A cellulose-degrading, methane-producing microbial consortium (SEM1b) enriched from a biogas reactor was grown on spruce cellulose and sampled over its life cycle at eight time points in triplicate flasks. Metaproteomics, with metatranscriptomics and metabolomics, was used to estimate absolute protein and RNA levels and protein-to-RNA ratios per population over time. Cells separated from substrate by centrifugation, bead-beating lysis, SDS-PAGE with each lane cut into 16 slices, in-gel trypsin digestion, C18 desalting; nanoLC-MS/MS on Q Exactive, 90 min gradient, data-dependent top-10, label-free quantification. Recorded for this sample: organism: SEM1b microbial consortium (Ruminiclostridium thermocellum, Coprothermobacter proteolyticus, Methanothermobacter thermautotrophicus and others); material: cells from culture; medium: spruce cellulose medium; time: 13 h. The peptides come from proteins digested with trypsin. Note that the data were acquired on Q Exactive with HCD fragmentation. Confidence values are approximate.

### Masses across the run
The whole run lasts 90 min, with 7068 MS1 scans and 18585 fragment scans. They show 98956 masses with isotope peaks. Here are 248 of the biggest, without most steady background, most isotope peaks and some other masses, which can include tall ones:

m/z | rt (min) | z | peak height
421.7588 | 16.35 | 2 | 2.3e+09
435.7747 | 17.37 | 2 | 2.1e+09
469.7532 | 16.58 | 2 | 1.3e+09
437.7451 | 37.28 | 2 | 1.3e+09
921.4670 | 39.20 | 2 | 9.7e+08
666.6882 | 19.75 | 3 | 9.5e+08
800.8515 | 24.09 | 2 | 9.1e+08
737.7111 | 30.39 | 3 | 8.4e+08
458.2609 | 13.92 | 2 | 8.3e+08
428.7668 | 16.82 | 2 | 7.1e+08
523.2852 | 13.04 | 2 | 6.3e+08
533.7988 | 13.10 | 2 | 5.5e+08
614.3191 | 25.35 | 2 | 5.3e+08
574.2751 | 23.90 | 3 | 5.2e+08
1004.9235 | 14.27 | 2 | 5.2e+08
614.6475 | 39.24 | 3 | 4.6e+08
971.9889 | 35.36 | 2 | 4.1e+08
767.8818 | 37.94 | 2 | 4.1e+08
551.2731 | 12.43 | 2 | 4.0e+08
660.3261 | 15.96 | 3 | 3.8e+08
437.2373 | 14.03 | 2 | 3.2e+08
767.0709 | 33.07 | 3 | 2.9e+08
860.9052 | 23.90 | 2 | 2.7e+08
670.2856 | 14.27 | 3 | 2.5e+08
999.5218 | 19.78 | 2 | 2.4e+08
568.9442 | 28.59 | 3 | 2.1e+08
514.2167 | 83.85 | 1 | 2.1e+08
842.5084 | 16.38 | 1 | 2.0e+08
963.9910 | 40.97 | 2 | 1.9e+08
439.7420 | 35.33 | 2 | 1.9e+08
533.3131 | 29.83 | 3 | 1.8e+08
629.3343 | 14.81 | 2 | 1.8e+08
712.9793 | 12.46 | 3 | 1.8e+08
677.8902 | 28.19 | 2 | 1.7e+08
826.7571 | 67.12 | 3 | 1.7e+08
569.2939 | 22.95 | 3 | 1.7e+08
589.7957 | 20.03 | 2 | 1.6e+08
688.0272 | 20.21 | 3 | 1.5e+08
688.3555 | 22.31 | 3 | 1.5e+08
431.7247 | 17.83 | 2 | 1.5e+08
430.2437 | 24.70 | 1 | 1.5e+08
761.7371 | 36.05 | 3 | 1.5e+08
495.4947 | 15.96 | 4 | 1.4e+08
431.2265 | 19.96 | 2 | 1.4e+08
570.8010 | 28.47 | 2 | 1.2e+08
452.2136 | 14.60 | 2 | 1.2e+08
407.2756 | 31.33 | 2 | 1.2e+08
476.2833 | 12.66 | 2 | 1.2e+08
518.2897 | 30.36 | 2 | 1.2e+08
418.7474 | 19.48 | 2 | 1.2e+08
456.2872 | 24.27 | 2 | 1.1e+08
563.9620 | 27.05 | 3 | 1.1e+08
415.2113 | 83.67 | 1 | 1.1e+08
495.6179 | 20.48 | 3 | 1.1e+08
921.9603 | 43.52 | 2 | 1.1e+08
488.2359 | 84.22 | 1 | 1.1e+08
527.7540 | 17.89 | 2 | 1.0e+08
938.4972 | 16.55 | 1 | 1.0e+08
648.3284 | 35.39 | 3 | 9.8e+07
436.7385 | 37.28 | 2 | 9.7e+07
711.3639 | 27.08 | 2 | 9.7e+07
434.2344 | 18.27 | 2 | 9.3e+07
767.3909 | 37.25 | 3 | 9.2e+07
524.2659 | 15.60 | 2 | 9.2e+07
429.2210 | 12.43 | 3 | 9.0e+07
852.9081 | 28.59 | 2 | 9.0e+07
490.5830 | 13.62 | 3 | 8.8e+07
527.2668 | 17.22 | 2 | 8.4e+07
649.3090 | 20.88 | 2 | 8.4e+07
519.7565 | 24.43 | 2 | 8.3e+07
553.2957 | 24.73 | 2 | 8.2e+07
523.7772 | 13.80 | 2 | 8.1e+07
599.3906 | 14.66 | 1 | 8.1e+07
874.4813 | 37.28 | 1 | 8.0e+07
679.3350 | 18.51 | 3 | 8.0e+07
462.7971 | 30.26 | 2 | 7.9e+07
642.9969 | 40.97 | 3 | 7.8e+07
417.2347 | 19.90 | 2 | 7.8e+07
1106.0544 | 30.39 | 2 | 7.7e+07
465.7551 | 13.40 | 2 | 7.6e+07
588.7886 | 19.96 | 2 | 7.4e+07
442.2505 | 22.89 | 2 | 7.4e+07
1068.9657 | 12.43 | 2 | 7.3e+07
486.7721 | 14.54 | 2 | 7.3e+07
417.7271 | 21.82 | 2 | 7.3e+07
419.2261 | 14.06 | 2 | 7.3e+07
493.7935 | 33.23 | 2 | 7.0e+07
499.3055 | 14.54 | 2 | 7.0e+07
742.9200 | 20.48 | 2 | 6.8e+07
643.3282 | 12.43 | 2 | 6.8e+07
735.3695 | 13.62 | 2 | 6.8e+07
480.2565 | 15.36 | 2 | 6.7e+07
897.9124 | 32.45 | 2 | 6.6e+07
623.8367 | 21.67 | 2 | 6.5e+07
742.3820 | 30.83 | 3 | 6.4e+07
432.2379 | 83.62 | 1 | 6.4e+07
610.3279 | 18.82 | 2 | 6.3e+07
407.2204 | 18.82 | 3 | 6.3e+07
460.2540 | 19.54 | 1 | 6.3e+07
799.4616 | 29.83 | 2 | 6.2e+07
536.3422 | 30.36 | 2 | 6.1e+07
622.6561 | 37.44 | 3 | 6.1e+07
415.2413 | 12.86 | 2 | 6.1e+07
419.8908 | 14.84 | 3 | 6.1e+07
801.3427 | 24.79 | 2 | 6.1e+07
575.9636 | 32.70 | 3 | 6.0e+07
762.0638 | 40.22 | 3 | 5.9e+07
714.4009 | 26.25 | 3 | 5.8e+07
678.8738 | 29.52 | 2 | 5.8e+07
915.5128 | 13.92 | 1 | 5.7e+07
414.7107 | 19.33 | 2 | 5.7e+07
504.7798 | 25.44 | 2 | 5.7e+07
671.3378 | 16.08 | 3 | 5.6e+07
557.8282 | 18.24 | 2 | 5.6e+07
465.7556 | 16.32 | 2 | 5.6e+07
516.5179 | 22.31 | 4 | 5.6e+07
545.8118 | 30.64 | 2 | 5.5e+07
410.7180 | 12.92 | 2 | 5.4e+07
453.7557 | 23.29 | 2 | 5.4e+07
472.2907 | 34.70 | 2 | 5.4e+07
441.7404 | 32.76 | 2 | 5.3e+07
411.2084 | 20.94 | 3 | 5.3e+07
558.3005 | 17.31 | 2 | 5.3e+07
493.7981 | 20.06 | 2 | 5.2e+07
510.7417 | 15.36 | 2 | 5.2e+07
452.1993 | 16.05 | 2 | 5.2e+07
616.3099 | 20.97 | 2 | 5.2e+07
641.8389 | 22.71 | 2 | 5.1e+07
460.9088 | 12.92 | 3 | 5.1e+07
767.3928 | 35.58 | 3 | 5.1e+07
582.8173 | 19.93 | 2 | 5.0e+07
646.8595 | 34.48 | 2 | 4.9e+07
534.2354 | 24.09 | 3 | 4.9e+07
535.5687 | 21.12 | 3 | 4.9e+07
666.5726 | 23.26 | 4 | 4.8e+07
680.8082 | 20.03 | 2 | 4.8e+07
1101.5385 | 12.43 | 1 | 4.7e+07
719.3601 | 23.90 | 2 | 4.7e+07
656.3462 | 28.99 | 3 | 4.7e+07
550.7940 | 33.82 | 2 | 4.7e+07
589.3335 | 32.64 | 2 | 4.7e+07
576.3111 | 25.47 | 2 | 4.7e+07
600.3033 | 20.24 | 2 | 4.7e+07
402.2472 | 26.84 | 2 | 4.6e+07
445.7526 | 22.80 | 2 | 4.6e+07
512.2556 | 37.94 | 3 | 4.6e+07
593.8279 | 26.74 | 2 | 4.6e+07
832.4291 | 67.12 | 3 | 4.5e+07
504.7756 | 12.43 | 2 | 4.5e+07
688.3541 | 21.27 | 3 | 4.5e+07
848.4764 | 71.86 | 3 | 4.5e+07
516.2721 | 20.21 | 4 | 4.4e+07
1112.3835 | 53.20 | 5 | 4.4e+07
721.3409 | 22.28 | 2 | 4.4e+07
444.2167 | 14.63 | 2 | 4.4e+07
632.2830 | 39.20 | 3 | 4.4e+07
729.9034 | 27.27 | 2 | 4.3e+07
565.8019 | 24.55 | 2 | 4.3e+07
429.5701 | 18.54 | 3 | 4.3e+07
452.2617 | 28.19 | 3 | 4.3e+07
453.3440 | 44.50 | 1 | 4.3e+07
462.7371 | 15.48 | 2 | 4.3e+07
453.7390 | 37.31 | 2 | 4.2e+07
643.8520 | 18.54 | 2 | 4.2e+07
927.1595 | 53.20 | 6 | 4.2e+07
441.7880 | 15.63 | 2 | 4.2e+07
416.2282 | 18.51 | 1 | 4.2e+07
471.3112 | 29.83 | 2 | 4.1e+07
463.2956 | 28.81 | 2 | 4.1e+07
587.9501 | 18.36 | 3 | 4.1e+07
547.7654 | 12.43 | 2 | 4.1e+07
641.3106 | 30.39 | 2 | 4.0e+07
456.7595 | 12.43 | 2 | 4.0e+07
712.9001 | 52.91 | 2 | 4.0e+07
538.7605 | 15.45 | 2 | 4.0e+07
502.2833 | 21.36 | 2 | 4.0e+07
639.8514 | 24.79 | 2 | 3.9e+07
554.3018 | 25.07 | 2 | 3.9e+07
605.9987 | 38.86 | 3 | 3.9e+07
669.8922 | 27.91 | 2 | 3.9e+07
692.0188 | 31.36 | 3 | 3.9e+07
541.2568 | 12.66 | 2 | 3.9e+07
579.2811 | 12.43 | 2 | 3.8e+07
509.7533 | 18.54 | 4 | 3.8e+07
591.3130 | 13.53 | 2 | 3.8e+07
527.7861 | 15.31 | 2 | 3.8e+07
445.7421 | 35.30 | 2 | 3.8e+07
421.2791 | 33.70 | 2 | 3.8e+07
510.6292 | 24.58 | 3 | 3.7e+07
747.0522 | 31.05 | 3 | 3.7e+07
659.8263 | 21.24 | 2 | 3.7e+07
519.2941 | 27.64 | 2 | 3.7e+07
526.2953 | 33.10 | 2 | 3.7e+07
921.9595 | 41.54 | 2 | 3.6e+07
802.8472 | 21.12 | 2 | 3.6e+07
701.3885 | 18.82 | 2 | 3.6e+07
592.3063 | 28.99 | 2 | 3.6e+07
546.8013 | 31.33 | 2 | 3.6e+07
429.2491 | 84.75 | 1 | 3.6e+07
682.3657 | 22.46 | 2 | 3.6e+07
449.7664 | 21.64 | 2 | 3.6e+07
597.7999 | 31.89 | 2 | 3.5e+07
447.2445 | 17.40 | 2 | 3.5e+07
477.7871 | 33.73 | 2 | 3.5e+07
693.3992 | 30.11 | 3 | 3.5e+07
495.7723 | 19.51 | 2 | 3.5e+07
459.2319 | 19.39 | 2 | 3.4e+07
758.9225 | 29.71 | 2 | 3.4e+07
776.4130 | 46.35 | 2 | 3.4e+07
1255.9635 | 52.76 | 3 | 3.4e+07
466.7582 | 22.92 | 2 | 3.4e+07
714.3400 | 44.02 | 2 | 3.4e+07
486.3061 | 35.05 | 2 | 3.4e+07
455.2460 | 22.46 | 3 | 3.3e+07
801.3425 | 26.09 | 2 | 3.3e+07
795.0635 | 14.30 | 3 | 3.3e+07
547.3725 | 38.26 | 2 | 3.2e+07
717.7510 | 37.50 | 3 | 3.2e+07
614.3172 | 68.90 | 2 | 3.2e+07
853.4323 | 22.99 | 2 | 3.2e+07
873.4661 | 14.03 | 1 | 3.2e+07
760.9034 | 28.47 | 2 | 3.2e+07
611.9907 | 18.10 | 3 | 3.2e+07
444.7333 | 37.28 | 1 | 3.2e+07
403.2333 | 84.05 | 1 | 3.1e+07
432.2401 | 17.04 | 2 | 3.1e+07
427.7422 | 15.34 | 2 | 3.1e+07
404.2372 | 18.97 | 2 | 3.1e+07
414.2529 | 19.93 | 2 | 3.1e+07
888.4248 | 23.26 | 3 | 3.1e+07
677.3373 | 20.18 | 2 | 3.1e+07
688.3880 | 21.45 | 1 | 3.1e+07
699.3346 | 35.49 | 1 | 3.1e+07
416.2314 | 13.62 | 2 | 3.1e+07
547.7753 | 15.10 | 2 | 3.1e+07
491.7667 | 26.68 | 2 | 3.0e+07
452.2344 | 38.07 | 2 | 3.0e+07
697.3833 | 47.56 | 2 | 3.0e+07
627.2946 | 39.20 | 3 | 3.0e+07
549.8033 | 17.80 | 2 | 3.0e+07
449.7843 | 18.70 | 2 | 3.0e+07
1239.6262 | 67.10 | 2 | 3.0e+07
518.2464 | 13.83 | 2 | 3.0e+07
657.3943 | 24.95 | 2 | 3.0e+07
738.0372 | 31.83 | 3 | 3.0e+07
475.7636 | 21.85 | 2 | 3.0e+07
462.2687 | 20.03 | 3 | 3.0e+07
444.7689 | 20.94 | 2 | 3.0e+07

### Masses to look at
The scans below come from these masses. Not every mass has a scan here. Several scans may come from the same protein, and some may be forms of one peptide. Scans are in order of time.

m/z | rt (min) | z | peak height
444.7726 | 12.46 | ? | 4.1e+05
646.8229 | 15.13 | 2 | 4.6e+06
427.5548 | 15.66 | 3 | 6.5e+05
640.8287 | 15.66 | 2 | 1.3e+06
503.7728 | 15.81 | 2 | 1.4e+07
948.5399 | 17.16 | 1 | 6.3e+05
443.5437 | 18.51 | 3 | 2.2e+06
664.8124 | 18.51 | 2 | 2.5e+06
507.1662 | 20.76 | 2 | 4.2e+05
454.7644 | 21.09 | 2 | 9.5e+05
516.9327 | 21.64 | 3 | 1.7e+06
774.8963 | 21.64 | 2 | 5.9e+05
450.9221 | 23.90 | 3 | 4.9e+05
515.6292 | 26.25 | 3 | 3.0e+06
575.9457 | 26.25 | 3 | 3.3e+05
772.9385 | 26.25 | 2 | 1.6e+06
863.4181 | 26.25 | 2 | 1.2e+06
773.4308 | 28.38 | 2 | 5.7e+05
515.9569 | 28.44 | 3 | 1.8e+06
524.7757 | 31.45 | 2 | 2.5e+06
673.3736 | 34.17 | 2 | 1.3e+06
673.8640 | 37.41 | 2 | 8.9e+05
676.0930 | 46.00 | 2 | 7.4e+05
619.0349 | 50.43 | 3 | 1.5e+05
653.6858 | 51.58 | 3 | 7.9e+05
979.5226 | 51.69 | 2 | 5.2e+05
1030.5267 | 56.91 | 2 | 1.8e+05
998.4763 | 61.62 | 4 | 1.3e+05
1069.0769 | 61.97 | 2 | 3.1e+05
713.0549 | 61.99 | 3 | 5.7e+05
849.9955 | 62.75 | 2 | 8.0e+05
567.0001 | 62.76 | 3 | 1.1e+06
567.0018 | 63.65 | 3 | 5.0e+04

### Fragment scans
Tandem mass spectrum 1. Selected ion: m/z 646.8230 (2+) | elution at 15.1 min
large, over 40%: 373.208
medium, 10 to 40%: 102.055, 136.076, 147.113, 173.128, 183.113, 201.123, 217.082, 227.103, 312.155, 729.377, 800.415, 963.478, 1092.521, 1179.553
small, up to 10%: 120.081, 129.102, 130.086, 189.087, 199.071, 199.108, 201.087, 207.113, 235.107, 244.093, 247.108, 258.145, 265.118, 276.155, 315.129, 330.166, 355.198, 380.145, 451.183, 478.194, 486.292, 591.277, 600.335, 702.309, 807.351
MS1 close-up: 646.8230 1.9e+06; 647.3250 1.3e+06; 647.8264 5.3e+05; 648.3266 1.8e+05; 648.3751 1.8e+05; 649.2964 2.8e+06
Fragment annotation:
147.11: y1
276.16: y2
373.21: y3
486.29: y4
600.34: y5
729.38: y6
800.42: y7
963.48: y8
1092.52: y9
1179.55: y10
201.12: b2
330.17: b3
807.35: b7
129.10: y1-H2O
130.09: y1-NH3
258.15: y2-H2O
355.20: y3-H2O
183.11: b2-H2O
312.16: b3-H2O
173.13: a2
189.09: internal-SE-CO
199.07: internal-SE-H2O
199.11: internal-PE-CO
201.09: internal-AE
207.11: internal-YA-CO
217.08: internal-SE
227.10: internal-PE
235.11: internal-YA
244.09: internal-EN
315.13: internal-AEN
380.15: internal-SEY
451.18: internal-SEYA
478.19: internal-YAEN
102.06: immonium E
136.08: immonium Y
First choice: ISEYAENIPEK, probability 99%

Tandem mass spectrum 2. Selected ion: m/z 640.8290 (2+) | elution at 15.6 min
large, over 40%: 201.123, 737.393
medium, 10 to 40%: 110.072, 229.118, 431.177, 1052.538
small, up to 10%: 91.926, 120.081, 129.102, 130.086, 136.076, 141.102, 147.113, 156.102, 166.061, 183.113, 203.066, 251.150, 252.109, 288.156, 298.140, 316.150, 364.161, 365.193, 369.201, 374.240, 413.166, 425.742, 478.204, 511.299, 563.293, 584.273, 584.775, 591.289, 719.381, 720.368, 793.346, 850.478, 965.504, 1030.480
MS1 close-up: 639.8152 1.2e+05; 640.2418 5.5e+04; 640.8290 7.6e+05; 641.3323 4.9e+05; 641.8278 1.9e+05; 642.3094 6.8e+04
Fragment annotation:
147.11: y1
374.24: y3
511.30: y4
737.39: y6
369.20: y6²⁺
850.48: y7
425.74: y7²⁺
965.50: y8
1052.54: y9
229.12: b2
316.15: b3
431.18: b4
129.10: y1-H2O
130.09: y1-NH3
719.38: y6-H2O
720.37: y6-NH3
298.14: b3-H2O
413.17: b4-H2O
201.12: a2
288.16: a3
203.07: internal-SD
252.11: internal-HN
364.16: internal-PEH
365.19: internal-HNL
478.20: internal-PEHN
591.29: internal-PEHNL
110.07: immonium H
First choice: DISDIPEHNLK, probability 99%

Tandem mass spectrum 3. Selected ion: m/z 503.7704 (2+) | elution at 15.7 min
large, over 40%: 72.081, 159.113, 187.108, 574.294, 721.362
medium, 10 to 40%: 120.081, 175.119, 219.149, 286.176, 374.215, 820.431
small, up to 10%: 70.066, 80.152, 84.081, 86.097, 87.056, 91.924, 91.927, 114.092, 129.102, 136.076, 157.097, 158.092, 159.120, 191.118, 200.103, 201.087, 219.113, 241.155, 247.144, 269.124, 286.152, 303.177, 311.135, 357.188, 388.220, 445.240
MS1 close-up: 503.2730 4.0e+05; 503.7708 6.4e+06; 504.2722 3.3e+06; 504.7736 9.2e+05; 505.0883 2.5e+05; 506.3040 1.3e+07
Fragment annotation:
175.12: y1
303.18: y2
374.22: y3
574.29: y5
721.36: y6
820.43: y7
187.11: b2
286.18: b3
158.09: y1-NH3
286.15: y2-NH3
357.19: y3-NH3
159.11: a2
191.12: internal-FA-CO
200.10: internal-AQ
201.09: internal-AE
219.11: internal-FA
219.15: internal-VF-CO
247.14: internal-VF
72.08: immonium V
120.08: immonium F
First choice: SVVFAEAQR, probability 99%

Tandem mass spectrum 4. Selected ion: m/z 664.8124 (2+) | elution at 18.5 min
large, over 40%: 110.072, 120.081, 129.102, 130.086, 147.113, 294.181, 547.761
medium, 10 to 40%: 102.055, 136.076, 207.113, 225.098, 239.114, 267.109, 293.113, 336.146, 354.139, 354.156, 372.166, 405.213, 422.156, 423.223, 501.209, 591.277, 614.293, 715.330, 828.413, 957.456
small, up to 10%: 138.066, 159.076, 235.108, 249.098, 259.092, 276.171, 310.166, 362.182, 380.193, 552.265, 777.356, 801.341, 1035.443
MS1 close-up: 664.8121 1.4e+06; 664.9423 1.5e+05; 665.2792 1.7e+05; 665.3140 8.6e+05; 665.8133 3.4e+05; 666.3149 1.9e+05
Fragment annotation:
147.11: y1
294.18: y2
423.22: y3
552.27: y4
715.33: y5
828.41: y6
957.46: y7
547.76: y8²⁺
591.28: y9²⁺
235.11: b2
372.17: b3
501.21: b4
614.29: b5
777.36: b6
1035.44: b8
129.10: y1-H2O
130.09: y1-NH3
276.17: y2-H2O
405.21: y3-H2O
354.16: b3-H2O
207.11: a2
225.10: internal-SH
239.11: internal-HE-CO
249.10: internal-HE-H2O
259.09: internal-EE
267.11: internal-HE
293.11: internal-YE
354.14: internal-SHE
362.18: internal-HEI-H2O
380.19: internal-HEI
422.16: internal-YEE
102.06: immonium E
110.07: immonium H
120.08: immonium F
136.08: immonium Y
First choice: FSHEIYEEFK, probability 99%

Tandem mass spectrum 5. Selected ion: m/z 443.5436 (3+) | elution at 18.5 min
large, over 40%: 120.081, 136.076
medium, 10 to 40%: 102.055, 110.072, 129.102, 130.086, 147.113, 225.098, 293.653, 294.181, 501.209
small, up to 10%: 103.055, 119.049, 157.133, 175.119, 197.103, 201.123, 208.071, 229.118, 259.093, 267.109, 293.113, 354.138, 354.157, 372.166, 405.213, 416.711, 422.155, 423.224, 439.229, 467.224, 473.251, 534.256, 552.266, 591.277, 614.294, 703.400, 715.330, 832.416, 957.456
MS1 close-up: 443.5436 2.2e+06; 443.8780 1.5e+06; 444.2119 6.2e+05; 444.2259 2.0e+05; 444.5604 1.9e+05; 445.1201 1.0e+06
The same neutral mass as scan 4, in a different charge state and at about the same time. The peaks in common include scan 4's b5, y1, y2, y3, y4, y5, y7 and y9²⁺.
Fragment annotation:
147.11: y1
294.18: y2
423.22: y3
552.27: y4
715.33: y5
957.46: y7
591.28: y9²⁺
372.17: b3
501.21: b4
614.29: b5
129.10: y1-H2O
130.09: y1-NH3
405.21: y3-H2O
534.26: y4-H2O
354.16: b3-H2O
197.10: internal-SH-CO
225.10: internal-SH
259.09: internal-EE
267.11: internal-HE
293.11: internal-YE
354.14: internal-SHE
422.16: internal-YEE
467.22: internal-SHEI
102.06: immonium E
110.07: immonium H
120.08: immonium F
136.08: immonium Y
First choice: FSHEIYEEFK, probability 99%

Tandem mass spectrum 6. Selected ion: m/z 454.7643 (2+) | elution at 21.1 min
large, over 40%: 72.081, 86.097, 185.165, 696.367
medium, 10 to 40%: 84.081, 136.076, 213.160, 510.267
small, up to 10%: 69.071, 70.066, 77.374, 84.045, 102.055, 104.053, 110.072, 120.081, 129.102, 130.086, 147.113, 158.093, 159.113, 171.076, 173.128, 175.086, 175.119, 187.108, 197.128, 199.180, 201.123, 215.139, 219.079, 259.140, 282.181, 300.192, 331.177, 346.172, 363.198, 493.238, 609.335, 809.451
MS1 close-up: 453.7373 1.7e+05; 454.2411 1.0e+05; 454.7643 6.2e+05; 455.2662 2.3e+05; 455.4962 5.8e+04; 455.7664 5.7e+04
Fragment annotation:
175.12: y1
363.20: y3
510.27: y4
609.34: y5
696.37: y6
809.45: y7
213.16: b2
300.19: b3
158.09: y1-NH3
259.14: y2-NH3
346.17: y3-NH3
493.24: y4-NH3
282.18: b3-H2O
185.17: a2
159.11: internal-SV-CO
173.13: internal-IS-CO
187.11: internal-SV
201.12: internal-IS
72.08: immonium V
86.10: immonium L/I
120.08: immonium F
First choice: VISVFSTR, probability 99%

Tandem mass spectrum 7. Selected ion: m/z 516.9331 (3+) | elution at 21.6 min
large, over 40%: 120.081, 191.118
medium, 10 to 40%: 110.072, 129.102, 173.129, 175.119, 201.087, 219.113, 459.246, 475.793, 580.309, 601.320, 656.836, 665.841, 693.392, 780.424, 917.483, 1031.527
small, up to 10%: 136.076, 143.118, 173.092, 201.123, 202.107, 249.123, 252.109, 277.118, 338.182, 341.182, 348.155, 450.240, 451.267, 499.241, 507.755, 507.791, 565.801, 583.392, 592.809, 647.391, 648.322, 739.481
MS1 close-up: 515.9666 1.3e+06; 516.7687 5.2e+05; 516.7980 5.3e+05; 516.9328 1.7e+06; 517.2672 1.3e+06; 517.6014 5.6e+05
Fragment annotation:
175.12: y1
338.18: y2
451.27: y3
580.31: y4
693.39: y5
780.42: y6
917.48: y7
459.25: y7²⁺
1031.53: y8
565.80: y9²⁺
601.32: y10²⁺
665.84: y11²⁺
219.11: b2
348.16: b3
450.24: y7-H2O²⁺
507.76: y8-NH3²⁺
592.81: y10-NH3²⁺
656.84: y11-H2O²⁺
191.12: a2
173.09: internal-EA-CO
173.13: internal-SI-CO
201.09: internal-EA
201.12: internal-SI
249.12: internal-FE-CO
252.11: internal-NH
277.12: internal-FE
110.07: immonium H
120.08: immonium F
136.08: immonium Y
First choice: AFEAVNHSIELYR, probability 99%

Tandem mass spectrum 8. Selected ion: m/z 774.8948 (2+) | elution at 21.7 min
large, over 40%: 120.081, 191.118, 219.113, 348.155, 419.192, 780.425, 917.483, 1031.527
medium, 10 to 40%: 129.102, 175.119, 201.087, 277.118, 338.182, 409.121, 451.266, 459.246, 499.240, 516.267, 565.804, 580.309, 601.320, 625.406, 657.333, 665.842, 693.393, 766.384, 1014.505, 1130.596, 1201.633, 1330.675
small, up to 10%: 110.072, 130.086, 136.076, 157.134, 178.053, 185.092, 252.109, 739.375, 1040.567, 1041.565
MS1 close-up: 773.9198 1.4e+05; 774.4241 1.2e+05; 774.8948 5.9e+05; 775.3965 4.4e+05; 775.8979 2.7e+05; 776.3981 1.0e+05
Same neutral mass as scan 7, in a different charge state and at about the same time. Recurring here: that scan's y5, y6, y7, y7²⁺, y8, y9²⁺, y10²⁺ and y11²⁺.
Fragment annotation:
175.12: y1
338.18: y2
451.27: y3
580.31: y4
693.39: y5
780.43: y6
917.48: y7
459.25: y7²⁺
1031.53: y8
516.27: y8²⁺
1130.60: y9
565.80: y9²⁺
1201.63: y10
601.32: y10²⁺
1330.68: y11
665.84: y11²⁺
739.38: y12²⁺
219.11: b2
348.16: b3
419.19: b4
1014.51: y8-NH3
657.33: y11-NH3²⁺
191.12: a2
766.38: prec-NH3²⁺
201.09: internal-EA
252.11: internal-NH
277.12: internal-FE
110.07: immonium H
120.08: immonium F
136.08: immonium Y
First choice: AFEAVNHSIELYR, probability 99%

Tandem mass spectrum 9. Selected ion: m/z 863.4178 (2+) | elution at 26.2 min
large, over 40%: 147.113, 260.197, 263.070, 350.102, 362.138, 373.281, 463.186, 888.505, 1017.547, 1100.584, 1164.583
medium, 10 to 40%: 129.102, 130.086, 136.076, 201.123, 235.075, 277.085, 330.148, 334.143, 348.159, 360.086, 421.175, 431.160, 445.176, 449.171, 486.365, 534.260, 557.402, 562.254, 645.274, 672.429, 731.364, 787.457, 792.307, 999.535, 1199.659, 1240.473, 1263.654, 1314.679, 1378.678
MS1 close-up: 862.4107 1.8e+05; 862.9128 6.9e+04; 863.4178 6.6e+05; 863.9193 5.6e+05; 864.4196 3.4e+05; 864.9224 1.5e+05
Fragment annotation:
147.11: y1
260.20: y2
373.28: y3
486.37: y4
557.40: y5
672.43: y6
787.46: y7
888.51: y8
1017.55: y9
1164.58: y10
1263.65: y11
1378.68: y12
201.12: b2
348.16: b3
463.19: b4
562.25: b5
1240.47: b11
129.10: y1-H2O
130.09: y1-NH3
999.54: y9-H2O
1100.58: y10-CH4SO
1199.66: y11-CH4SO
1314.68: y12-CH4SO
330.15: b3-H2O
445.18: b4-H2O
534.26: a5
235.08: internal-SM[+15.9949]
263.07: internal-M[+15.9949]D
277.09: internal-M[+15.9949]E
350.10: internal-SM[+15.9949]D
362.14: internal-M[+15.9949]DV
449.17: internal-SM[+15.9949]DV
First choice: LSM[+15.9949]DVM[+15.9949]ETDDAIIIK, probability 99%

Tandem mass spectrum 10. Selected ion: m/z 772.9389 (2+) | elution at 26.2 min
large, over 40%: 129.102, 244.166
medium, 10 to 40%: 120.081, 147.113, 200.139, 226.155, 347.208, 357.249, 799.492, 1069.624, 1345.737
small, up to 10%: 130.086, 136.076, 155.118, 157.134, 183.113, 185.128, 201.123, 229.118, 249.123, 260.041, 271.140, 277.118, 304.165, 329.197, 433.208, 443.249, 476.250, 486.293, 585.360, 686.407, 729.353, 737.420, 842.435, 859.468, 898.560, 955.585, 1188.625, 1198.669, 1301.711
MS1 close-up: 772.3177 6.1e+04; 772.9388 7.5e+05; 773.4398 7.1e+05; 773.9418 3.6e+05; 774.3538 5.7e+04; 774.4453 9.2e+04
Fragment annotation:
147.11: y1
244.17: y2
357.25: y3
486.29: y4
585.36: y5
686.41: y6
799.49: y7
898.56: y8
955.59: y9
1069.62: y10
1198.67: y11
1345.74: y12
737.42: y13²⁺
200.14: b2
347.21: b3
476.25: b4
859.47: b8
1188.63: b11
1301.71: b12
129.10: y1-H2O
130.09: y1-NH3
226.16: y2-H2O
183.11: b2-NH3
329.20: b3-H2O
729.35: b7-NH3
842.44: b8-NH3
201.12: internal-TV
229.12: internal-VE
249.12: internal-FE-CO
271.14: internal-NGV
277.12: internal-FE
443.25: internal-LTVE
120.08: immonium F
First choice: AKFENGVLTVELPK, probability 99%

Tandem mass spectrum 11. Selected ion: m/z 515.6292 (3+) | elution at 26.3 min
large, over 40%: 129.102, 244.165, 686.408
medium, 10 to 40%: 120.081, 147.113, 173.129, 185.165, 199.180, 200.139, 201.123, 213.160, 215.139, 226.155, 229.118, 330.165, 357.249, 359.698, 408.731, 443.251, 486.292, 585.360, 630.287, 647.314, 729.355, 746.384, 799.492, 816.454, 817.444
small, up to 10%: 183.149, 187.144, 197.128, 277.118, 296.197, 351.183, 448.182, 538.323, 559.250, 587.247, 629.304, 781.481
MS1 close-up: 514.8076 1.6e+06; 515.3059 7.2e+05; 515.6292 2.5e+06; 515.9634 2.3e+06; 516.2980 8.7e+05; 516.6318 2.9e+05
Same neutral mass as scan 10, at another charge and at about the same time. The peaks in common include scan 10's b2, y1, y2, y3, y4, y5, y6 and y7.
Fragment annotation:
147.11: y1
244.17: y2
357.25: y3
486.29: y4
585.36: y5
686.41: y6
799.49: y7
200.14: b2
647.31: b6
746.38: b7
129.10: y1-H2O
226.16: y2-H2O
781.48: y7-H2O
629.30: b6-H2O
630.29: b6-NH3
729.36: b7-NH3
173.13: internal-TV-CO
185.17: internal-VL-CO
187.14: internal-LT-CO
197.13: internal-LT-H2O
201.12: internal-TV
213.16: internal-VL
215.14: internal-LT
229.12: internal-VE
277.12: internal-FE
330.17: internal-TVE
443.25: internal-LTVE
448.18: internal-FENG
120.08: immonium F
First choice: AKFENGVLTVELPK, probability 99%

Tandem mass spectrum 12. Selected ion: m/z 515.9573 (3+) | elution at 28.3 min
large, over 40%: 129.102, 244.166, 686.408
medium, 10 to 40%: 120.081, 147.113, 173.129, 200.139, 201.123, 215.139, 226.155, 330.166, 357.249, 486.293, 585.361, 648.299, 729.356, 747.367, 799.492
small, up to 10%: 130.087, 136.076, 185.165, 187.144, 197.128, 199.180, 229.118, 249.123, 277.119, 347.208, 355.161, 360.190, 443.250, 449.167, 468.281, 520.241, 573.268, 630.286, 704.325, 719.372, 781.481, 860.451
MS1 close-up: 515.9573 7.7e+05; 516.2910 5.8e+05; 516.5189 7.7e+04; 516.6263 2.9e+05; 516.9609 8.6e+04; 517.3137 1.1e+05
Against scan 11, the neutral mass is about 0.98 Da heavier. Shared peaks include scan 11's b2, y1, y2, y3, y4, y5, y6 and y7. Shifted by that mass: scan 11's b6 to 648.30, b7 to 747.37.
Fragment annotation:
147.11: y1
244.17: y2
357.25: y3
486.29: y4
585.36: y5
686.41: y6
799.49: y7
200.14: b2
347.21: b3
648.30: b6
747.37: b7
860.45: b8
129.10: y1-H2O
130.09: y1-NH3
226.16: y2-H2O
468.28: y4-H2O
781.48: y7-H2O
573.27: b5-H2O
630.29: b6-H2O
729.36: b7-H2O
719.37: a7
173.13: internal-TV-CO
187.14: internal-LT-CO
197.13: internal-LT-H2O
201.12: internal-TV
215.14: internal-LT
229.12: internal-VE
249.12: internal-FE-CO
277.12: internal-FE
330.17: internal-TVE
443.25: internal-LTVE
449.17: internal-FEN[+0.9840]G
520.24: internal-KFEN[+0.9840]
120.08: immonium F
First choice: AKFEN[+0.9840]GVLTVELPK, probability 95%

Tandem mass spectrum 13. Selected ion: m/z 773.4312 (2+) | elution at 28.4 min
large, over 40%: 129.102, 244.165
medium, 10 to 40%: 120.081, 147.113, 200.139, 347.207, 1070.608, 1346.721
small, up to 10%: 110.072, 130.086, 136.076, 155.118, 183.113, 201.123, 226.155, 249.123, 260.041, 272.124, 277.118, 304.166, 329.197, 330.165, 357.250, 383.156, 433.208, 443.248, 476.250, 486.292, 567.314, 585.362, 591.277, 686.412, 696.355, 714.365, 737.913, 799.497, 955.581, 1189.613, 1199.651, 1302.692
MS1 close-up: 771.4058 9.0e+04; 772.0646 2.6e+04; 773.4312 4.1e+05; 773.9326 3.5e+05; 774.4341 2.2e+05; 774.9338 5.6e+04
Same neutral mass as scan 12, in a different charge state and at about the same time. The peaks in common include scan 12's b3, y1, y2, y3, y4, y5, y6 and y7.
Fragment annotation:
147.11: y1
244.17: y2
357.25: y3
486.29: y4
585.36: y5
686.41: y6
799.50: y7
955.58: y9
1070.61: y10
1199.65: y11
1346.72: y12
737.91: y13²⁺
200.14: b2
347.21: b3
476.25: b4
591.28: b5
1189.61: b11
1302.69: b12
129.10: y1-H2O
130.09: y1-NH3
226.16: y2-H2O
183.11: b2-NH3
329.20: b3-H2O
201.12: internal-TV
249.12: internal-FE-CO
272.12: internal-N[+0.9840]GV
277.12: internal-FE
330.17: internal-TVE
443.25: internal-LTVE
120.08: immonium F
First choice: AKFEN[+0.9840]GVLTVELPK, probability 99%

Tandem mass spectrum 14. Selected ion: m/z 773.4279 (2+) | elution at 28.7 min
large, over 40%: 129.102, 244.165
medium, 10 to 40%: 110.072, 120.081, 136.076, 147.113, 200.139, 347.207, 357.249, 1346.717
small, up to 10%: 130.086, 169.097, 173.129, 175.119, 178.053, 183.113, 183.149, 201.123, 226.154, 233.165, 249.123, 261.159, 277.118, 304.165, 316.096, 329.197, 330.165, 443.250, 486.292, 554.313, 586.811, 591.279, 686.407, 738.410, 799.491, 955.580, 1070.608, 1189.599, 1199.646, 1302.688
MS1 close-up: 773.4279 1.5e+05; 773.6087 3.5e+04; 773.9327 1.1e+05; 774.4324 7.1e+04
The same precursor as scan 13 and at about the same time. Shared peaks include scan 13's y3, y4, y6, y7, y9, y10, y11 and y12.
Fragment annotation:
147.11: y1
244.17: y2
357.25: y3
486.29: y4
686.41: y6
799.49: y7
955.58: y9
1070.61: y10
1199.65: y11
1346.72: y12
200.14: b2
347.21: b3
591.28: b5
1189.60: b11
1302.69: b12
129.10: y1-H2O
130.09: y1-NH3
226.15: y2-H2O
183.11: b2-NH3
329.20: b3-H2O
173.13: internal-TV-CO
201.12: internal-TV
249.12: internal-FE-CO
277.12: internal-FE
330.17: internal-TVE
443.25: internal-LTVE
120.08: immonium F
First choice: AKFEN[+0.9840]GVLTVELPK, probability 99%

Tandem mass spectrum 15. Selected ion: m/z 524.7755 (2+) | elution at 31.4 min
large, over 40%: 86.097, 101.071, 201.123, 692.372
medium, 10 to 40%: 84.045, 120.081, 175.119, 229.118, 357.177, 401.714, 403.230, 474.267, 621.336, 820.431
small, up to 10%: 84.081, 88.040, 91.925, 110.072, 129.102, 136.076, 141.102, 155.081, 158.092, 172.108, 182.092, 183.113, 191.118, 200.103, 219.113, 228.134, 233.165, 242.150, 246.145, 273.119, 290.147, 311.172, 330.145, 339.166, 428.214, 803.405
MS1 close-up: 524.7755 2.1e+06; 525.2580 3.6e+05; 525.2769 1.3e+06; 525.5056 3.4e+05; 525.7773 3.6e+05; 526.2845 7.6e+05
Fragment annotation:
175.12: y1
290.15: y2
403.23: y3
474.27: y4
621.34: y5
311.17: y5²⁺
692.37: y6
820.43: y7
229.12: b2
357.18: b3
428.21: b4
158.09: y1-NH3
273.12: y2-NH3
803.41: y7-NH3
401.71: y7-H2O²⁺
339.17: b3-H2O
88.04: a1
201.12: a2
172.11: internal-QA-CO
191.12: internal-AF-CO
200.10: internal-QA
219.11: internal-AF
242.15: internal-LQ
84.05: immonium Q-NH3
86.10: immonium L/I
101.07: immonium Q
120.08: immonium F
First choice: DLQAFALDR, probability 99%

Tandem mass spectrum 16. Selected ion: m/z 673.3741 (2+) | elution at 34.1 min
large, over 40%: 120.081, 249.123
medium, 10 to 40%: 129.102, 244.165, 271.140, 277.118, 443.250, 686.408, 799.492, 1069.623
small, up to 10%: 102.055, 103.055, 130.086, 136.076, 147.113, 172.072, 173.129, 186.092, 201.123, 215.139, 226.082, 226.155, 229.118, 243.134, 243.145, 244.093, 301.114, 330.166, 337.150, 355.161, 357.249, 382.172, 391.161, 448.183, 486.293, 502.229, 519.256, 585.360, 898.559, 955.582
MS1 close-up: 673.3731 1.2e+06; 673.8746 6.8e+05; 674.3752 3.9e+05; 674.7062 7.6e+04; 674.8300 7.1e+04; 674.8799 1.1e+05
Compared with scan 10, this peptide measures about 199.13 Da lighter. Recurring here: that scan's y3, y4, y5, y6, y7, y8, y9 and y10. Shifted by that mass: that scan's b4 to 277.12 (b2 here).
Fragment annotation:
147.11: y1
244.17: y2
357.25: y3
486.29: y4
585.36: y5
686.41: y6
799.49: y7
898.56: y8
955.58: y9
1069.62: y10
277.12: b2
391.16: b3
448.18: b4
129.10: y1-H2O
130.09: y1-NH3
226.16: y2-H2O
249.12: a2
172.07: internal-NG
173.13: internal-TV-CO
201.12: internal-TV
215.14: internal-LT
226.08: internal-EN-H2O
229.12: internal-VE
243.13: internal-EL
244.09: internal-EN
271.14: internal-NGV
301.11: internal-ENG
330.17: internal-TVE
443.25: internal-LTVE
102.06: immonium E
120.08: immonium F
First choice: FENGVLTVELPK, probability 99%

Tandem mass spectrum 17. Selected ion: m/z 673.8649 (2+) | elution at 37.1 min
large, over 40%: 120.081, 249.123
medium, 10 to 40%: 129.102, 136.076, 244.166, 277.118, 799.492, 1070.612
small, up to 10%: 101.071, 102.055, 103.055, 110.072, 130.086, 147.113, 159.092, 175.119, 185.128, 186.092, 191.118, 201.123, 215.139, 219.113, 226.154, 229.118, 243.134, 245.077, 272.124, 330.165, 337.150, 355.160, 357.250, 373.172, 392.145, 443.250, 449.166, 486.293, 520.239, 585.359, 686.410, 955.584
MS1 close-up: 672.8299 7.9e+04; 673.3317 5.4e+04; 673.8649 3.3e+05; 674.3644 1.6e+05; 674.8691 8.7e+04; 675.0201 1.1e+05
Relative to scan 16, the neutral mass is about 0.98 Da heavier. Shared peaks include scan 16's y1, y2, y3, y4, y5, y6, y7 and y9. Shifted by that mass: that scan's b3 to 392.15, b4 to 449.17, y10 to 1070.61.
Fragment annotation:
147.11: y1
244.17: y2
357.25: y3
486.29: y4
585.36: y5
686.41: y6
799.49: y7
955.58: y9
1070.61: y10
277.12: b2
392.15: b3
449.17: b4
129.10: y1-H2O
130.09: y1-NH3
226.15: y2-H2O
249.12: a2
201.12: internal-TV
215.14: internal-LT
229.12: internal-VE
243.13: internal-EL
245.08: internal-EN[+0.9840]
272.12: internal-N[+0.9840]GV
330.17: internal-TVE
443.25: internal-LTVE
102.06: immonium E
120.08: immonium F
First choice: FEN[+0.9840]GVLTVELPK, probability 99%

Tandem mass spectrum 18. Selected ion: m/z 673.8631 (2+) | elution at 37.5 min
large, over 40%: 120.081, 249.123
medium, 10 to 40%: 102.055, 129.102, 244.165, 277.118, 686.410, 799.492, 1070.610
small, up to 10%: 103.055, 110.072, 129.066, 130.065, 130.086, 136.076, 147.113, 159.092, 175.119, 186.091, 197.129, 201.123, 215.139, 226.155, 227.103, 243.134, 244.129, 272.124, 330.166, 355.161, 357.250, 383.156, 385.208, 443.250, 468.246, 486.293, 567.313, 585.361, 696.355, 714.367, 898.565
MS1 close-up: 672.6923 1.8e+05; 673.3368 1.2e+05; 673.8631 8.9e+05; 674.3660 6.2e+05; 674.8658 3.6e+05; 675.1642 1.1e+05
Same precursor as scan 17 and at about the same time. The peaks in common include that scan's y1, y2, y3, y4, y5, y6, y7 and y10.
Fragment annotation:
147.11: y1
244.17: y2
357.25: y3
486.29: y4
585.36: y5
686.41: y6
799.49: y7
898.57: y8
1070.61: y10
277.12: b2
129.10: y1-H2O
130.09: y1-NH3
226.16: y2-H2O
249.12: a2
197.13: internal-LT-H2O
201.12: internal-TV
215.14: internal-LT
243.13: internal-EL
272.12: internal-N[+0.9840]GV
330.17: internal-TVE
385.21: internal-N[+0.9840]GVL
443.25: internal-LTVE
102.06: immonium E
120.08: immonium F
First choice: FEN[+0.9840]GVLTVELPK, probability 98%

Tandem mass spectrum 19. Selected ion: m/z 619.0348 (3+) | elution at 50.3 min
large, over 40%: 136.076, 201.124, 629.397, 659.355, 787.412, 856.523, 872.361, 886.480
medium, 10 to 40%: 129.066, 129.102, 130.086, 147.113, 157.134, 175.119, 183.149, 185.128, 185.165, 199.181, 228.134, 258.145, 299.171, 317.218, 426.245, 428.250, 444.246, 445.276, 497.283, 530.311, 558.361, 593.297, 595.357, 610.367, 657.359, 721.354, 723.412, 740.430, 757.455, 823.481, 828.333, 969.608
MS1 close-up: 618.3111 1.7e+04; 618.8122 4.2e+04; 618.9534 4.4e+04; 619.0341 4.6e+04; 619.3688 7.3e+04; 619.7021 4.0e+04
Fragment annotation:
147.11: y1
317.22: y3
445.28: y4
558.36: y5
629.40: y6
757.46: y7
856.52: y8
969.61: y9
530.31: b4
659.36: b5
787.41: b6
886.48: b7
129.10: y1-H2O
130.09: y1-NH3
428.25: y4-NH3
740.43: y7-NH3
595.36: b5-CH4SO
723.41: b6-CH4SO
157.13: internal-AI-CO
185.13: internal-AI
228.13: internal-QV
299.17: internal-VQA
First choice: R[+14.0157]M[+15.9949]LVEQVIVQAIQGLK, probability 85%

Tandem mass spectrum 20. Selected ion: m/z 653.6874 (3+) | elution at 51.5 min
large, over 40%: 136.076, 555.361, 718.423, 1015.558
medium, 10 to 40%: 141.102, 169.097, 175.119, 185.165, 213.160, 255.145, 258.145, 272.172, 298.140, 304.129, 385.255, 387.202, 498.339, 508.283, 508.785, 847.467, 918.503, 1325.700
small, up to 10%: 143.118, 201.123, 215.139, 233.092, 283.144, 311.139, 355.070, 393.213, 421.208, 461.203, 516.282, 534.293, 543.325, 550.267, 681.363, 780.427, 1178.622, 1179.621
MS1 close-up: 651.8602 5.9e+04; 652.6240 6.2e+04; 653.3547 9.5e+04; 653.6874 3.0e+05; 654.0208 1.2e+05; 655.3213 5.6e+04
Fragment annotation:
175.12: y1
272.17: y2
385.26: y3
498.34: y4
555.36: y5
718.42: y6
847.47: y7
918.50: y8
1015.56: y9
508.28: y9²⁺
1178.62: y10
213.16: b2
534.29: b5
780.43: b7
255.15: y2-NH3
516.28: b5-H2O
185.17: a2
141.10: internal-PA-CO
169.10: internal-PA
258.15: internal-SAV
283.14: internal-FY-CO
298.14: internal-PAE
311.14: internal-FY
421.21: internal-YSAV
461.20: internal-YPAE
136.08: immonium Y
508.79: y9²⁺ isotope
1179.62: y10 isotope
First choice: VLYSAVFYPAEYGIIPR picked at isotope +1, probability 99%

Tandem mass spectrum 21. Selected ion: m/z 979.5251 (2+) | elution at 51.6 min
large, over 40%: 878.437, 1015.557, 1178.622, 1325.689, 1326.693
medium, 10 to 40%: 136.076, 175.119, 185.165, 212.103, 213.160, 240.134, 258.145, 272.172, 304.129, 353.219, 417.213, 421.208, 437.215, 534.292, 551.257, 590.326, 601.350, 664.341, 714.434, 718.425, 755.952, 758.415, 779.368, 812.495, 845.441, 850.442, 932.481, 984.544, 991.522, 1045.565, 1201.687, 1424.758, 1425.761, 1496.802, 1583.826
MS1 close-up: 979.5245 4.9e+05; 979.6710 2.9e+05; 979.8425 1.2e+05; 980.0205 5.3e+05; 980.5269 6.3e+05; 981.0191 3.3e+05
Fragment annotation:
175.12: y1
272.17: y2
718.43: y6
1015.56: y9
1178.62: y10
1325.69: y11
1424.76: y12
213.16: b2
534.29: b5
185.17: a2
240.13: internal-SAV-H2O
258.15: internal-SAV
421.21: internal-YSAV
136.08: immonium Y
1326.69: y11 isotope
1425.76: y12 isotope
First choice: VLYSAVFYPAEYGIIPR, probability 99%

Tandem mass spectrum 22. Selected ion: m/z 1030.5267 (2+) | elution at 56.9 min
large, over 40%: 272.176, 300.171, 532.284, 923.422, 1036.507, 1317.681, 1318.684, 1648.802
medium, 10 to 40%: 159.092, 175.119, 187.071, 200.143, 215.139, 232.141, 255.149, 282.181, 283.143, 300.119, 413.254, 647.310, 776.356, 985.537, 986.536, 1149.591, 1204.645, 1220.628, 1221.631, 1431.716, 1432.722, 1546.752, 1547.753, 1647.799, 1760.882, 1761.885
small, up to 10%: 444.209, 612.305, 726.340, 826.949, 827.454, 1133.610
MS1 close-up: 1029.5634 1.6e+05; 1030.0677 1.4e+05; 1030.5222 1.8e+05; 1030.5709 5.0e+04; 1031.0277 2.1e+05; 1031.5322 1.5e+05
Fragment annotation: none
First choice: no peptide assigned

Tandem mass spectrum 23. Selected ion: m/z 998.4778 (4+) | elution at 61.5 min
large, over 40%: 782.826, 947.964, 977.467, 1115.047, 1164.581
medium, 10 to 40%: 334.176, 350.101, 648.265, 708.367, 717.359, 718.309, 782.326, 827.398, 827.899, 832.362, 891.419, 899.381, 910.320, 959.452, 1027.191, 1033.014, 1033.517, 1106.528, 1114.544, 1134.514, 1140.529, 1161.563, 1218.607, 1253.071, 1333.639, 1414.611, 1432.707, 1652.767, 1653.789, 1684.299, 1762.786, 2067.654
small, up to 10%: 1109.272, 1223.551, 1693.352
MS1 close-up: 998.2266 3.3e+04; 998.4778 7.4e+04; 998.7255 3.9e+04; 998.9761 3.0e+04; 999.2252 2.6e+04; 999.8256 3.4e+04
Fragment annotation: none
First choice: no confident match

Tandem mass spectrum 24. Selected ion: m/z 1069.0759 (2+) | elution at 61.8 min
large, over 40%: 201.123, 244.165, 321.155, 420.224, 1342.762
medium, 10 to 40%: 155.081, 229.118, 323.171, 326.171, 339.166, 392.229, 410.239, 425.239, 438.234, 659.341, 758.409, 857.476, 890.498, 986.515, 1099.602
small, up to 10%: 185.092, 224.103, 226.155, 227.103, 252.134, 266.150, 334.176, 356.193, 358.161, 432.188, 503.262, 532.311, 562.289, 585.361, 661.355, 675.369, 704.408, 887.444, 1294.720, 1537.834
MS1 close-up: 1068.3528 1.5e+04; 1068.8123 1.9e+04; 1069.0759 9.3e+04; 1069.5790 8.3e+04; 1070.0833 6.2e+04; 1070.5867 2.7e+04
Fragment annotation:
244.17: y2
585.36: y5
1342.76: y12
890.50: y17²⁺
229.12: b2
358.16: b3
226.16: y2-H2O
201.12: a2
252.13: internal-PGP
326.17: internal-VPE
334.18: internal-VYA
339.17: internal-PGPS
425.24: internal-VPEV
438.23: internal-PGPSV
659.34: internal-PEVVYA
First choice: DIEPGPSVPEVVYAVVEIPK, probability 90%

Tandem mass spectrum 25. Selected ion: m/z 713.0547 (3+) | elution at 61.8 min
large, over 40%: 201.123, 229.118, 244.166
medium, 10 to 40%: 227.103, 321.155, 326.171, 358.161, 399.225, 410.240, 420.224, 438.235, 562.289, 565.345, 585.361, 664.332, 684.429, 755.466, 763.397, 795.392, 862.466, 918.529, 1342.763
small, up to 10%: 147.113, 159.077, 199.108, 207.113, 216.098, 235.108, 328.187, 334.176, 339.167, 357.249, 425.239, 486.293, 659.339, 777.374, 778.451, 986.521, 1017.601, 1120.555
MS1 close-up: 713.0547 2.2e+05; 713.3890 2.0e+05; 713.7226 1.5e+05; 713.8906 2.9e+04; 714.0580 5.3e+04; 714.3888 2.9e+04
Same neutral mass as scan 24, in a different charge state and at about the same time. The peaks in common include that scan's b2, b3, y2, y5 and y12.
Fragment annotation:
147.11: y1
244.17: y2
357.25: y3
486.29: y4
585.36: y5
684.43: y6
755.47: y7
918.53: y8
1017.60: y9
1342.76: y12
229.12: b2
358.16: b3
795.39: b8
1120.56: b11
777.37: b8-H2O
201.12: a2
199.11: internal-EP-CO
207.11: internal-YA-CO
227.10: internal-EP
235.11: internal-YA
326.17: internal-VPE
328.19: internal-EVV
334.18: internal-VYA
339.17: internal-PGPS
399.23: internal-AVVE
425.24: internal-VPEV
438.24: internal-PGPSV
659.34: internal-PEVVYA
First choice: DIEPGPSVPEVVYAVVEIPK, probability 99%

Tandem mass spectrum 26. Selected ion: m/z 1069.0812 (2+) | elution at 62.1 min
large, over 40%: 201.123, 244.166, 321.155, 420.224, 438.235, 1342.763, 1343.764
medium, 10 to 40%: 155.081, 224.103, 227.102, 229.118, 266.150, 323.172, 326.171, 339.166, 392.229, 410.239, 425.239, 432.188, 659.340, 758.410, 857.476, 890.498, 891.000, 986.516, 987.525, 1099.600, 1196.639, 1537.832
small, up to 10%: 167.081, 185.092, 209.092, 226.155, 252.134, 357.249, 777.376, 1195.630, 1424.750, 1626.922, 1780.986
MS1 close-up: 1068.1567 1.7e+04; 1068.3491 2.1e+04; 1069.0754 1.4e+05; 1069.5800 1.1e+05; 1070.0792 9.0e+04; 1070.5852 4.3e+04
The same neutral mass as scan 25, in a different charge state and at about the same time. Recurring here: scan 25's b2, y2, y3 and y12.
Fragment annotation:
244.17: y2
357.25: y3
1342.76: y12
890.50: y17²⁺
229.12: b2
226.16: y2-H2O
777.38: b8-H2O
201.12: a2
252.13: internal-PGP
326.17: internal-VPE
339.17: internal-PGPS
425.24: internal-VPEV
438.24: internal-PGPSV
659.34: internal-PEVVYA
891.00: y17²⁺ isotope
1343.76: y12 isotope
First choice: DIEPGPSVPEVVYAVVEIPK, probability 90%

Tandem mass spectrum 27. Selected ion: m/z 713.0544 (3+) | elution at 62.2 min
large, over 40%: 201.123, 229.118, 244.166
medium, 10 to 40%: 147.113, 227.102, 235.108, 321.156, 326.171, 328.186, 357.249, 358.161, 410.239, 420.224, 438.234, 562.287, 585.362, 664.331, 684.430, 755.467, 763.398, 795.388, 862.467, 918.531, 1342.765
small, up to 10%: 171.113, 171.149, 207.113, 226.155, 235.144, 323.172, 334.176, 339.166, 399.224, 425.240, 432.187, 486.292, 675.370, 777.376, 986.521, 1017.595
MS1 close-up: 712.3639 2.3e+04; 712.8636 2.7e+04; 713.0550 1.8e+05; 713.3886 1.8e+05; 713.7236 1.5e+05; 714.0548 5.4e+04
The same precursor as scan 25 and at about the same time. The peaks in common include that scan's y3, y4, y5, y6, y7, y8, y9 and y12.
Fragment annotation:
147.11: y1
244.17: y2
357.25: y3
486.29: y4
585.36: y5
684.43: y6
755.47: y7
918.53: y8
1017.60: y9
1342.77: y12
229.12: b2
358.16: b3
795.39: b8
226.16: y2-H2O
777.38: b8-H2O
201.12: a2
171.11: internal-AV
207.11: internal-YA-CO
227.10: internal-EP
235.11: internal-YA
326.17: internal-VPE
328.19: internal-EVV
334.18: internal-VYA
339.17: internal-PGPS
399.22: internal-AVVE
425.24: internal-VPEV
438.23: internal-PGPSV
First choice: DIEPGPSVPEVVYAVVEIPK, probability 99%

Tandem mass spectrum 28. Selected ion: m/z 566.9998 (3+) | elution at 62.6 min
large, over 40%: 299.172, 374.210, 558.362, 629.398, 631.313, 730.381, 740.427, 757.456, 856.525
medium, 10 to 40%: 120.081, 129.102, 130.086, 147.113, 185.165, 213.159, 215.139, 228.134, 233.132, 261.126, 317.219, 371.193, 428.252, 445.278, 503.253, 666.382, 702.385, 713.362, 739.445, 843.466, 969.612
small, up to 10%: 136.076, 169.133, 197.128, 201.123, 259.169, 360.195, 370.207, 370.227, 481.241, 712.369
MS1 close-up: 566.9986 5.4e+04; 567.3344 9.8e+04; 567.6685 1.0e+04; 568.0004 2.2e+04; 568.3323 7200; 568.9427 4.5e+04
Relative to scan 19, this peptide measures about 156.11 Da lighter. Shared peaks include scan 19's y1, y3, y4, y5, y6, y7, y8 and y9. Moved by the same mass: scan 19's b5 to 503.25 (b4 here), b6 to 631.31 (b5 here), b7 to 730.38 (b6 here).
Fragment annotation:
147.11: y1
317.22: y3
445.28: y4
558.36: y5
629.40: y6
757.46: y7
856.53: y8
969.61: y9
261.13: b2
360.20: b3
503.25: b4
631.31: b5
730.38: b6
843.47: b7
129.10: y1-H2O
130.09: y1-NH3
428.25: y4-NH3
740.43: y7-NH3
197.13: b2-CH4SO
666.38: b6-CH4SO
712.37: b6-H2O
233.13: a2
702.39: a6
185.17: internal-LV-CO
213.16: internal-LV
228.13: internal-QV
299.17: internal-VQA
370.21: internal-AIQG
371.19: internal-VE[+14.0157]Q
First choice: M[+15.9949]LVE[+14.0157]QVIVQAIQGLK, probability 85%

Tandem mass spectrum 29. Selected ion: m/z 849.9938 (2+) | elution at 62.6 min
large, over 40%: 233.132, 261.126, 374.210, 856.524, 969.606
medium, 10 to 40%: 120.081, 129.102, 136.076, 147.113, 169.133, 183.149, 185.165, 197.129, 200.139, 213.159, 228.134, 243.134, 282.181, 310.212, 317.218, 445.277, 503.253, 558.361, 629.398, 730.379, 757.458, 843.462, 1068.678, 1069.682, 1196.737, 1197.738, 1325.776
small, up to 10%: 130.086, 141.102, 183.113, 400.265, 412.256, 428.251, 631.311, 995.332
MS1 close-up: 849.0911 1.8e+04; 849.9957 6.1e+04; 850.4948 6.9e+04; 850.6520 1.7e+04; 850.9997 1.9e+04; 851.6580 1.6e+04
The same neutral mass and time as scan 28, whose b7, y3, y4, y5, y6, y7, y8 and y9 are here too. So it is probably the same peptide, although on its own this scan gives no match.
Fragment annotation: none
First choice: none found

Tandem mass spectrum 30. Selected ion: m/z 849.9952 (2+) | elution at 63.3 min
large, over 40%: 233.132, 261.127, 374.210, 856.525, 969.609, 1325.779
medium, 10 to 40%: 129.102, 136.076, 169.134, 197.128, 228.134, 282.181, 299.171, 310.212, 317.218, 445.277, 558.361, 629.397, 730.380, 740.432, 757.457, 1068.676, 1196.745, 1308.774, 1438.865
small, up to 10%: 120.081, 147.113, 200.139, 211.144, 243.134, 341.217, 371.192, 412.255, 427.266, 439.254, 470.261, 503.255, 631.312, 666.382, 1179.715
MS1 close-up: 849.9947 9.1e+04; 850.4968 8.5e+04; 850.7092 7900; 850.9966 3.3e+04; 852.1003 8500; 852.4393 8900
Same neutral mass and time as scan 28, whose b6, y3, y4, y5, y6, y7, y8 and y9 recur. So this is probably the same peptide, though this scan can't settle it alone.
Fragment annotation: none
First choice: unidentified

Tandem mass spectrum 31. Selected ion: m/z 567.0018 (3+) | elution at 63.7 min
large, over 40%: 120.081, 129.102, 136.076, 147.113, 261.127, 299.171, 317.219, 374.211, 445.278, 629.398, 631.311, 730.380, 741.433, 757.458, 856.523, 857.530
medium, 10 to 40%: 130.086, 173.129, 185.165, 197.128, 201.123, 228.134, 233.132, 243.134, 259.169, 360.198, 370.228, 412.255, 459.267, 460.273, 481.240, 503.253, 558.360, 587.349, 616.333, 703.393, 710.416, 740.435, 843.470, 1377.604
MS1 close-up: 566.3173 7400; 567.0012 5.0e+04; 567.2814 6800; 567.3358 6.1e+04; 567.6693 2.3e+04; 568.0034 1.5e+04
Same precursor as scan 28. Shared peaks include scan 28's b7, y1, y3, y4, y5, y6, y7 and y8.
Fragment annotation:
147.11: y1
317.22: y3
445.28: y4
558.36: y5
629.40: y6
757.46: y7
856.52: y8
261.13: b2
360.20: b3
503.25: b4
631.31: b5
730.38: b6
843.47: b7
129.10: y1-H2O
130.09: y1-NH3
740.44: y7-NH3
197.13: b2-CH4SO
233.13: a2
228.13: internal-QV
243.13: internal-VE[+14.0157]
299.17: internal-VQA
412.26: internal-IVQA
First choice: M[+15.9949]LVE[+14.0157]QVIVQAIQGLK, probability 85%

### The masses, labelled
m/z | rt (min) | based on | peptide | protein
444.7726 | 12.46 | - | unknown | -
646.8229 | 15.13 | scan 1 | ISEYAENIPEK | Hsp20/alpha crystallin family protein (A0A842YLQ7)
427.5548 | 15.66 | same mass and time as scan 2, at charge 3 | DISDIPEHNLK | ppa
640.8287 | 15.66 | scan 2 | DISDIPEHNLK | ppa
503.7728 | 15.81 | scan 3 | SVVFAEAQR | V-type ATP synthase subunit E (B5Y8B2)
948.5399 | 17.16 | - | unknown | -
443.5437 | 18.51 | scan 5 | FSHEIYEEFK | V-type ATP synthase subunit E (B5Y8B2)
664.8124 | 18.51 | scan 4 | FSHEIYEEFK | V-type ATP synthase subunit E (B5Y8B2)
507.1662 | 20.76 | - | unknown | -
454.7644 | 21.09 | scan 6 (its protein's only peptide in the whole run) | VISVFSTR | MTH_434 (rests on one peptide)
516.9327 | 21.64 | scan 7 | AFEAVNHSIELYR | ppa
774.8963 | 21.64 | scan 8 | AFEAVNHSIELYR | ppa
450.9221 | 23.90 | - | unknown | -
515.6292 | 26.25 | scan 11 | AKFENGVLTVELPK | Hsp20/alpha crystallin family protein (A0A842YLQ7)
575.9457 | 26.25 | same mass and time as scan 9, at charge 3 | LSM[+15.9949]DVM[+15.9949]ETDDAIIIK | Hsp20/alpha crystallin family protein (A0A842YLQ7)
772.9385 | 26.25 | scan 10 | AKFENGVLTVELPK | Hsp20/alpha crystallin family protein (A0A842YLQ7)
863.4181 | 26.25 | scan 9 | LSM[+15.9949]DVM[+15.9949]ETDDAIIIK | Hsp20/alpha crystallin family protein (A0A842YLQ7)
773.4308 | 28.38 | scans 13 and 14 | AKFEN[+0.9840]GVLTVELPK | Hsp20/alpha crystallin family protein (A0A842YLQ7)
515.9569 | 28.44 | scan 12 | AKFEN[+0.9840]GVLTVELPK | Hsp20/alpha crystallin family protein (A0A842YLQ7)
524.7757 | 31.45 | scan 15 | DLQAFALDR | ppa
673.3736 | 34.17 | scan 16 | FENGVLTVELPK | Hsp20/alpha crystallin family protein (A0A842YLQ7)
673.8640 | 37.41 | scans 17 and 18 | FEN[+0.9840]GVLTVELPK | Hsp20/alpha crystallin family protein (A0A842YLQ7)
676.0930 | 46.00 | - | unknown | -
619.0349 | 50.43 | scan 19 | R[+14.0157]M[+15.9949]LVEQVIVQAIQGLK | V-type ATP synthase subunit E (B5Y8B2)
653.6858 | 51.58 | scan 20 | VLYSAVFYPAEYGIIPR picked at isotope +1 | ppa
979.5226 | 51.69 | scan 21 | VLYSAVFYPAEYGIIPR | ppa
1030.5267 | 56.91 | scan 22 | unknown | -
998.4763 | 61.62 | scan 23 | unknown | -
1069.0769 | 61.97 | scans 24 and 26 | DIEPGPSVPEVVYAVVEIPK | ppa
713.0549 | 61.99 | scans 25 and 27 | DIEPGPSVPEVVYAVVEIPK | ppa
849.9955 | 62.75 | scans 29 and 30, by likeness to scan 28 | M[+15.9949]LVE[+14.0157]QVIVQAIQGLK | V-type ATP synthase subunit E (B5Y8B2)
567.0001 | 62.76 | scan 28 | M[+15.9949]LVE[+14.0157]QVIVQAIQGLK | V-type ATP synthase subunit E (B5Y8B2)
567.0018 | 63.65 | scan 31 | M[+15.9949]LVE[+14.0157]QVIVQAIQGLK | V-type ATP synthase subunit E (B5Y8B2)

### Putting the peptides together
- Scans 1, 9, 10, 11, 12, 13, 14, 16, 17 and 18: 4 peptides of Hsp20/alpha crystallin family protein (DNK57_06810, A0A842YLQ7, Methanothermobacter thermautotrophicus). These scans cover residues 31-56 and 120-133 of its 145 residues.
- Scans 2, 7, 8, 15, 20, 21, 24, 25, 26 and 27: 5 peptides of Inorganic pyrophosphatase (ppa, O26363, Methanothermobacter thermautotrophicus). These scans cover residues 6-25, 36-61, 121-131 and 159-171 of its 176 residues.
- Scans 3, 4, 5, 19, 28 and 31: 4 peptides of V-type ATP synthase subunit E (COPRO5265_0661, B5Y8B2, Coprothermobacter proteolyticus). These scans cover residues 8-16, 71-86 and 168-177 of its 181 residues.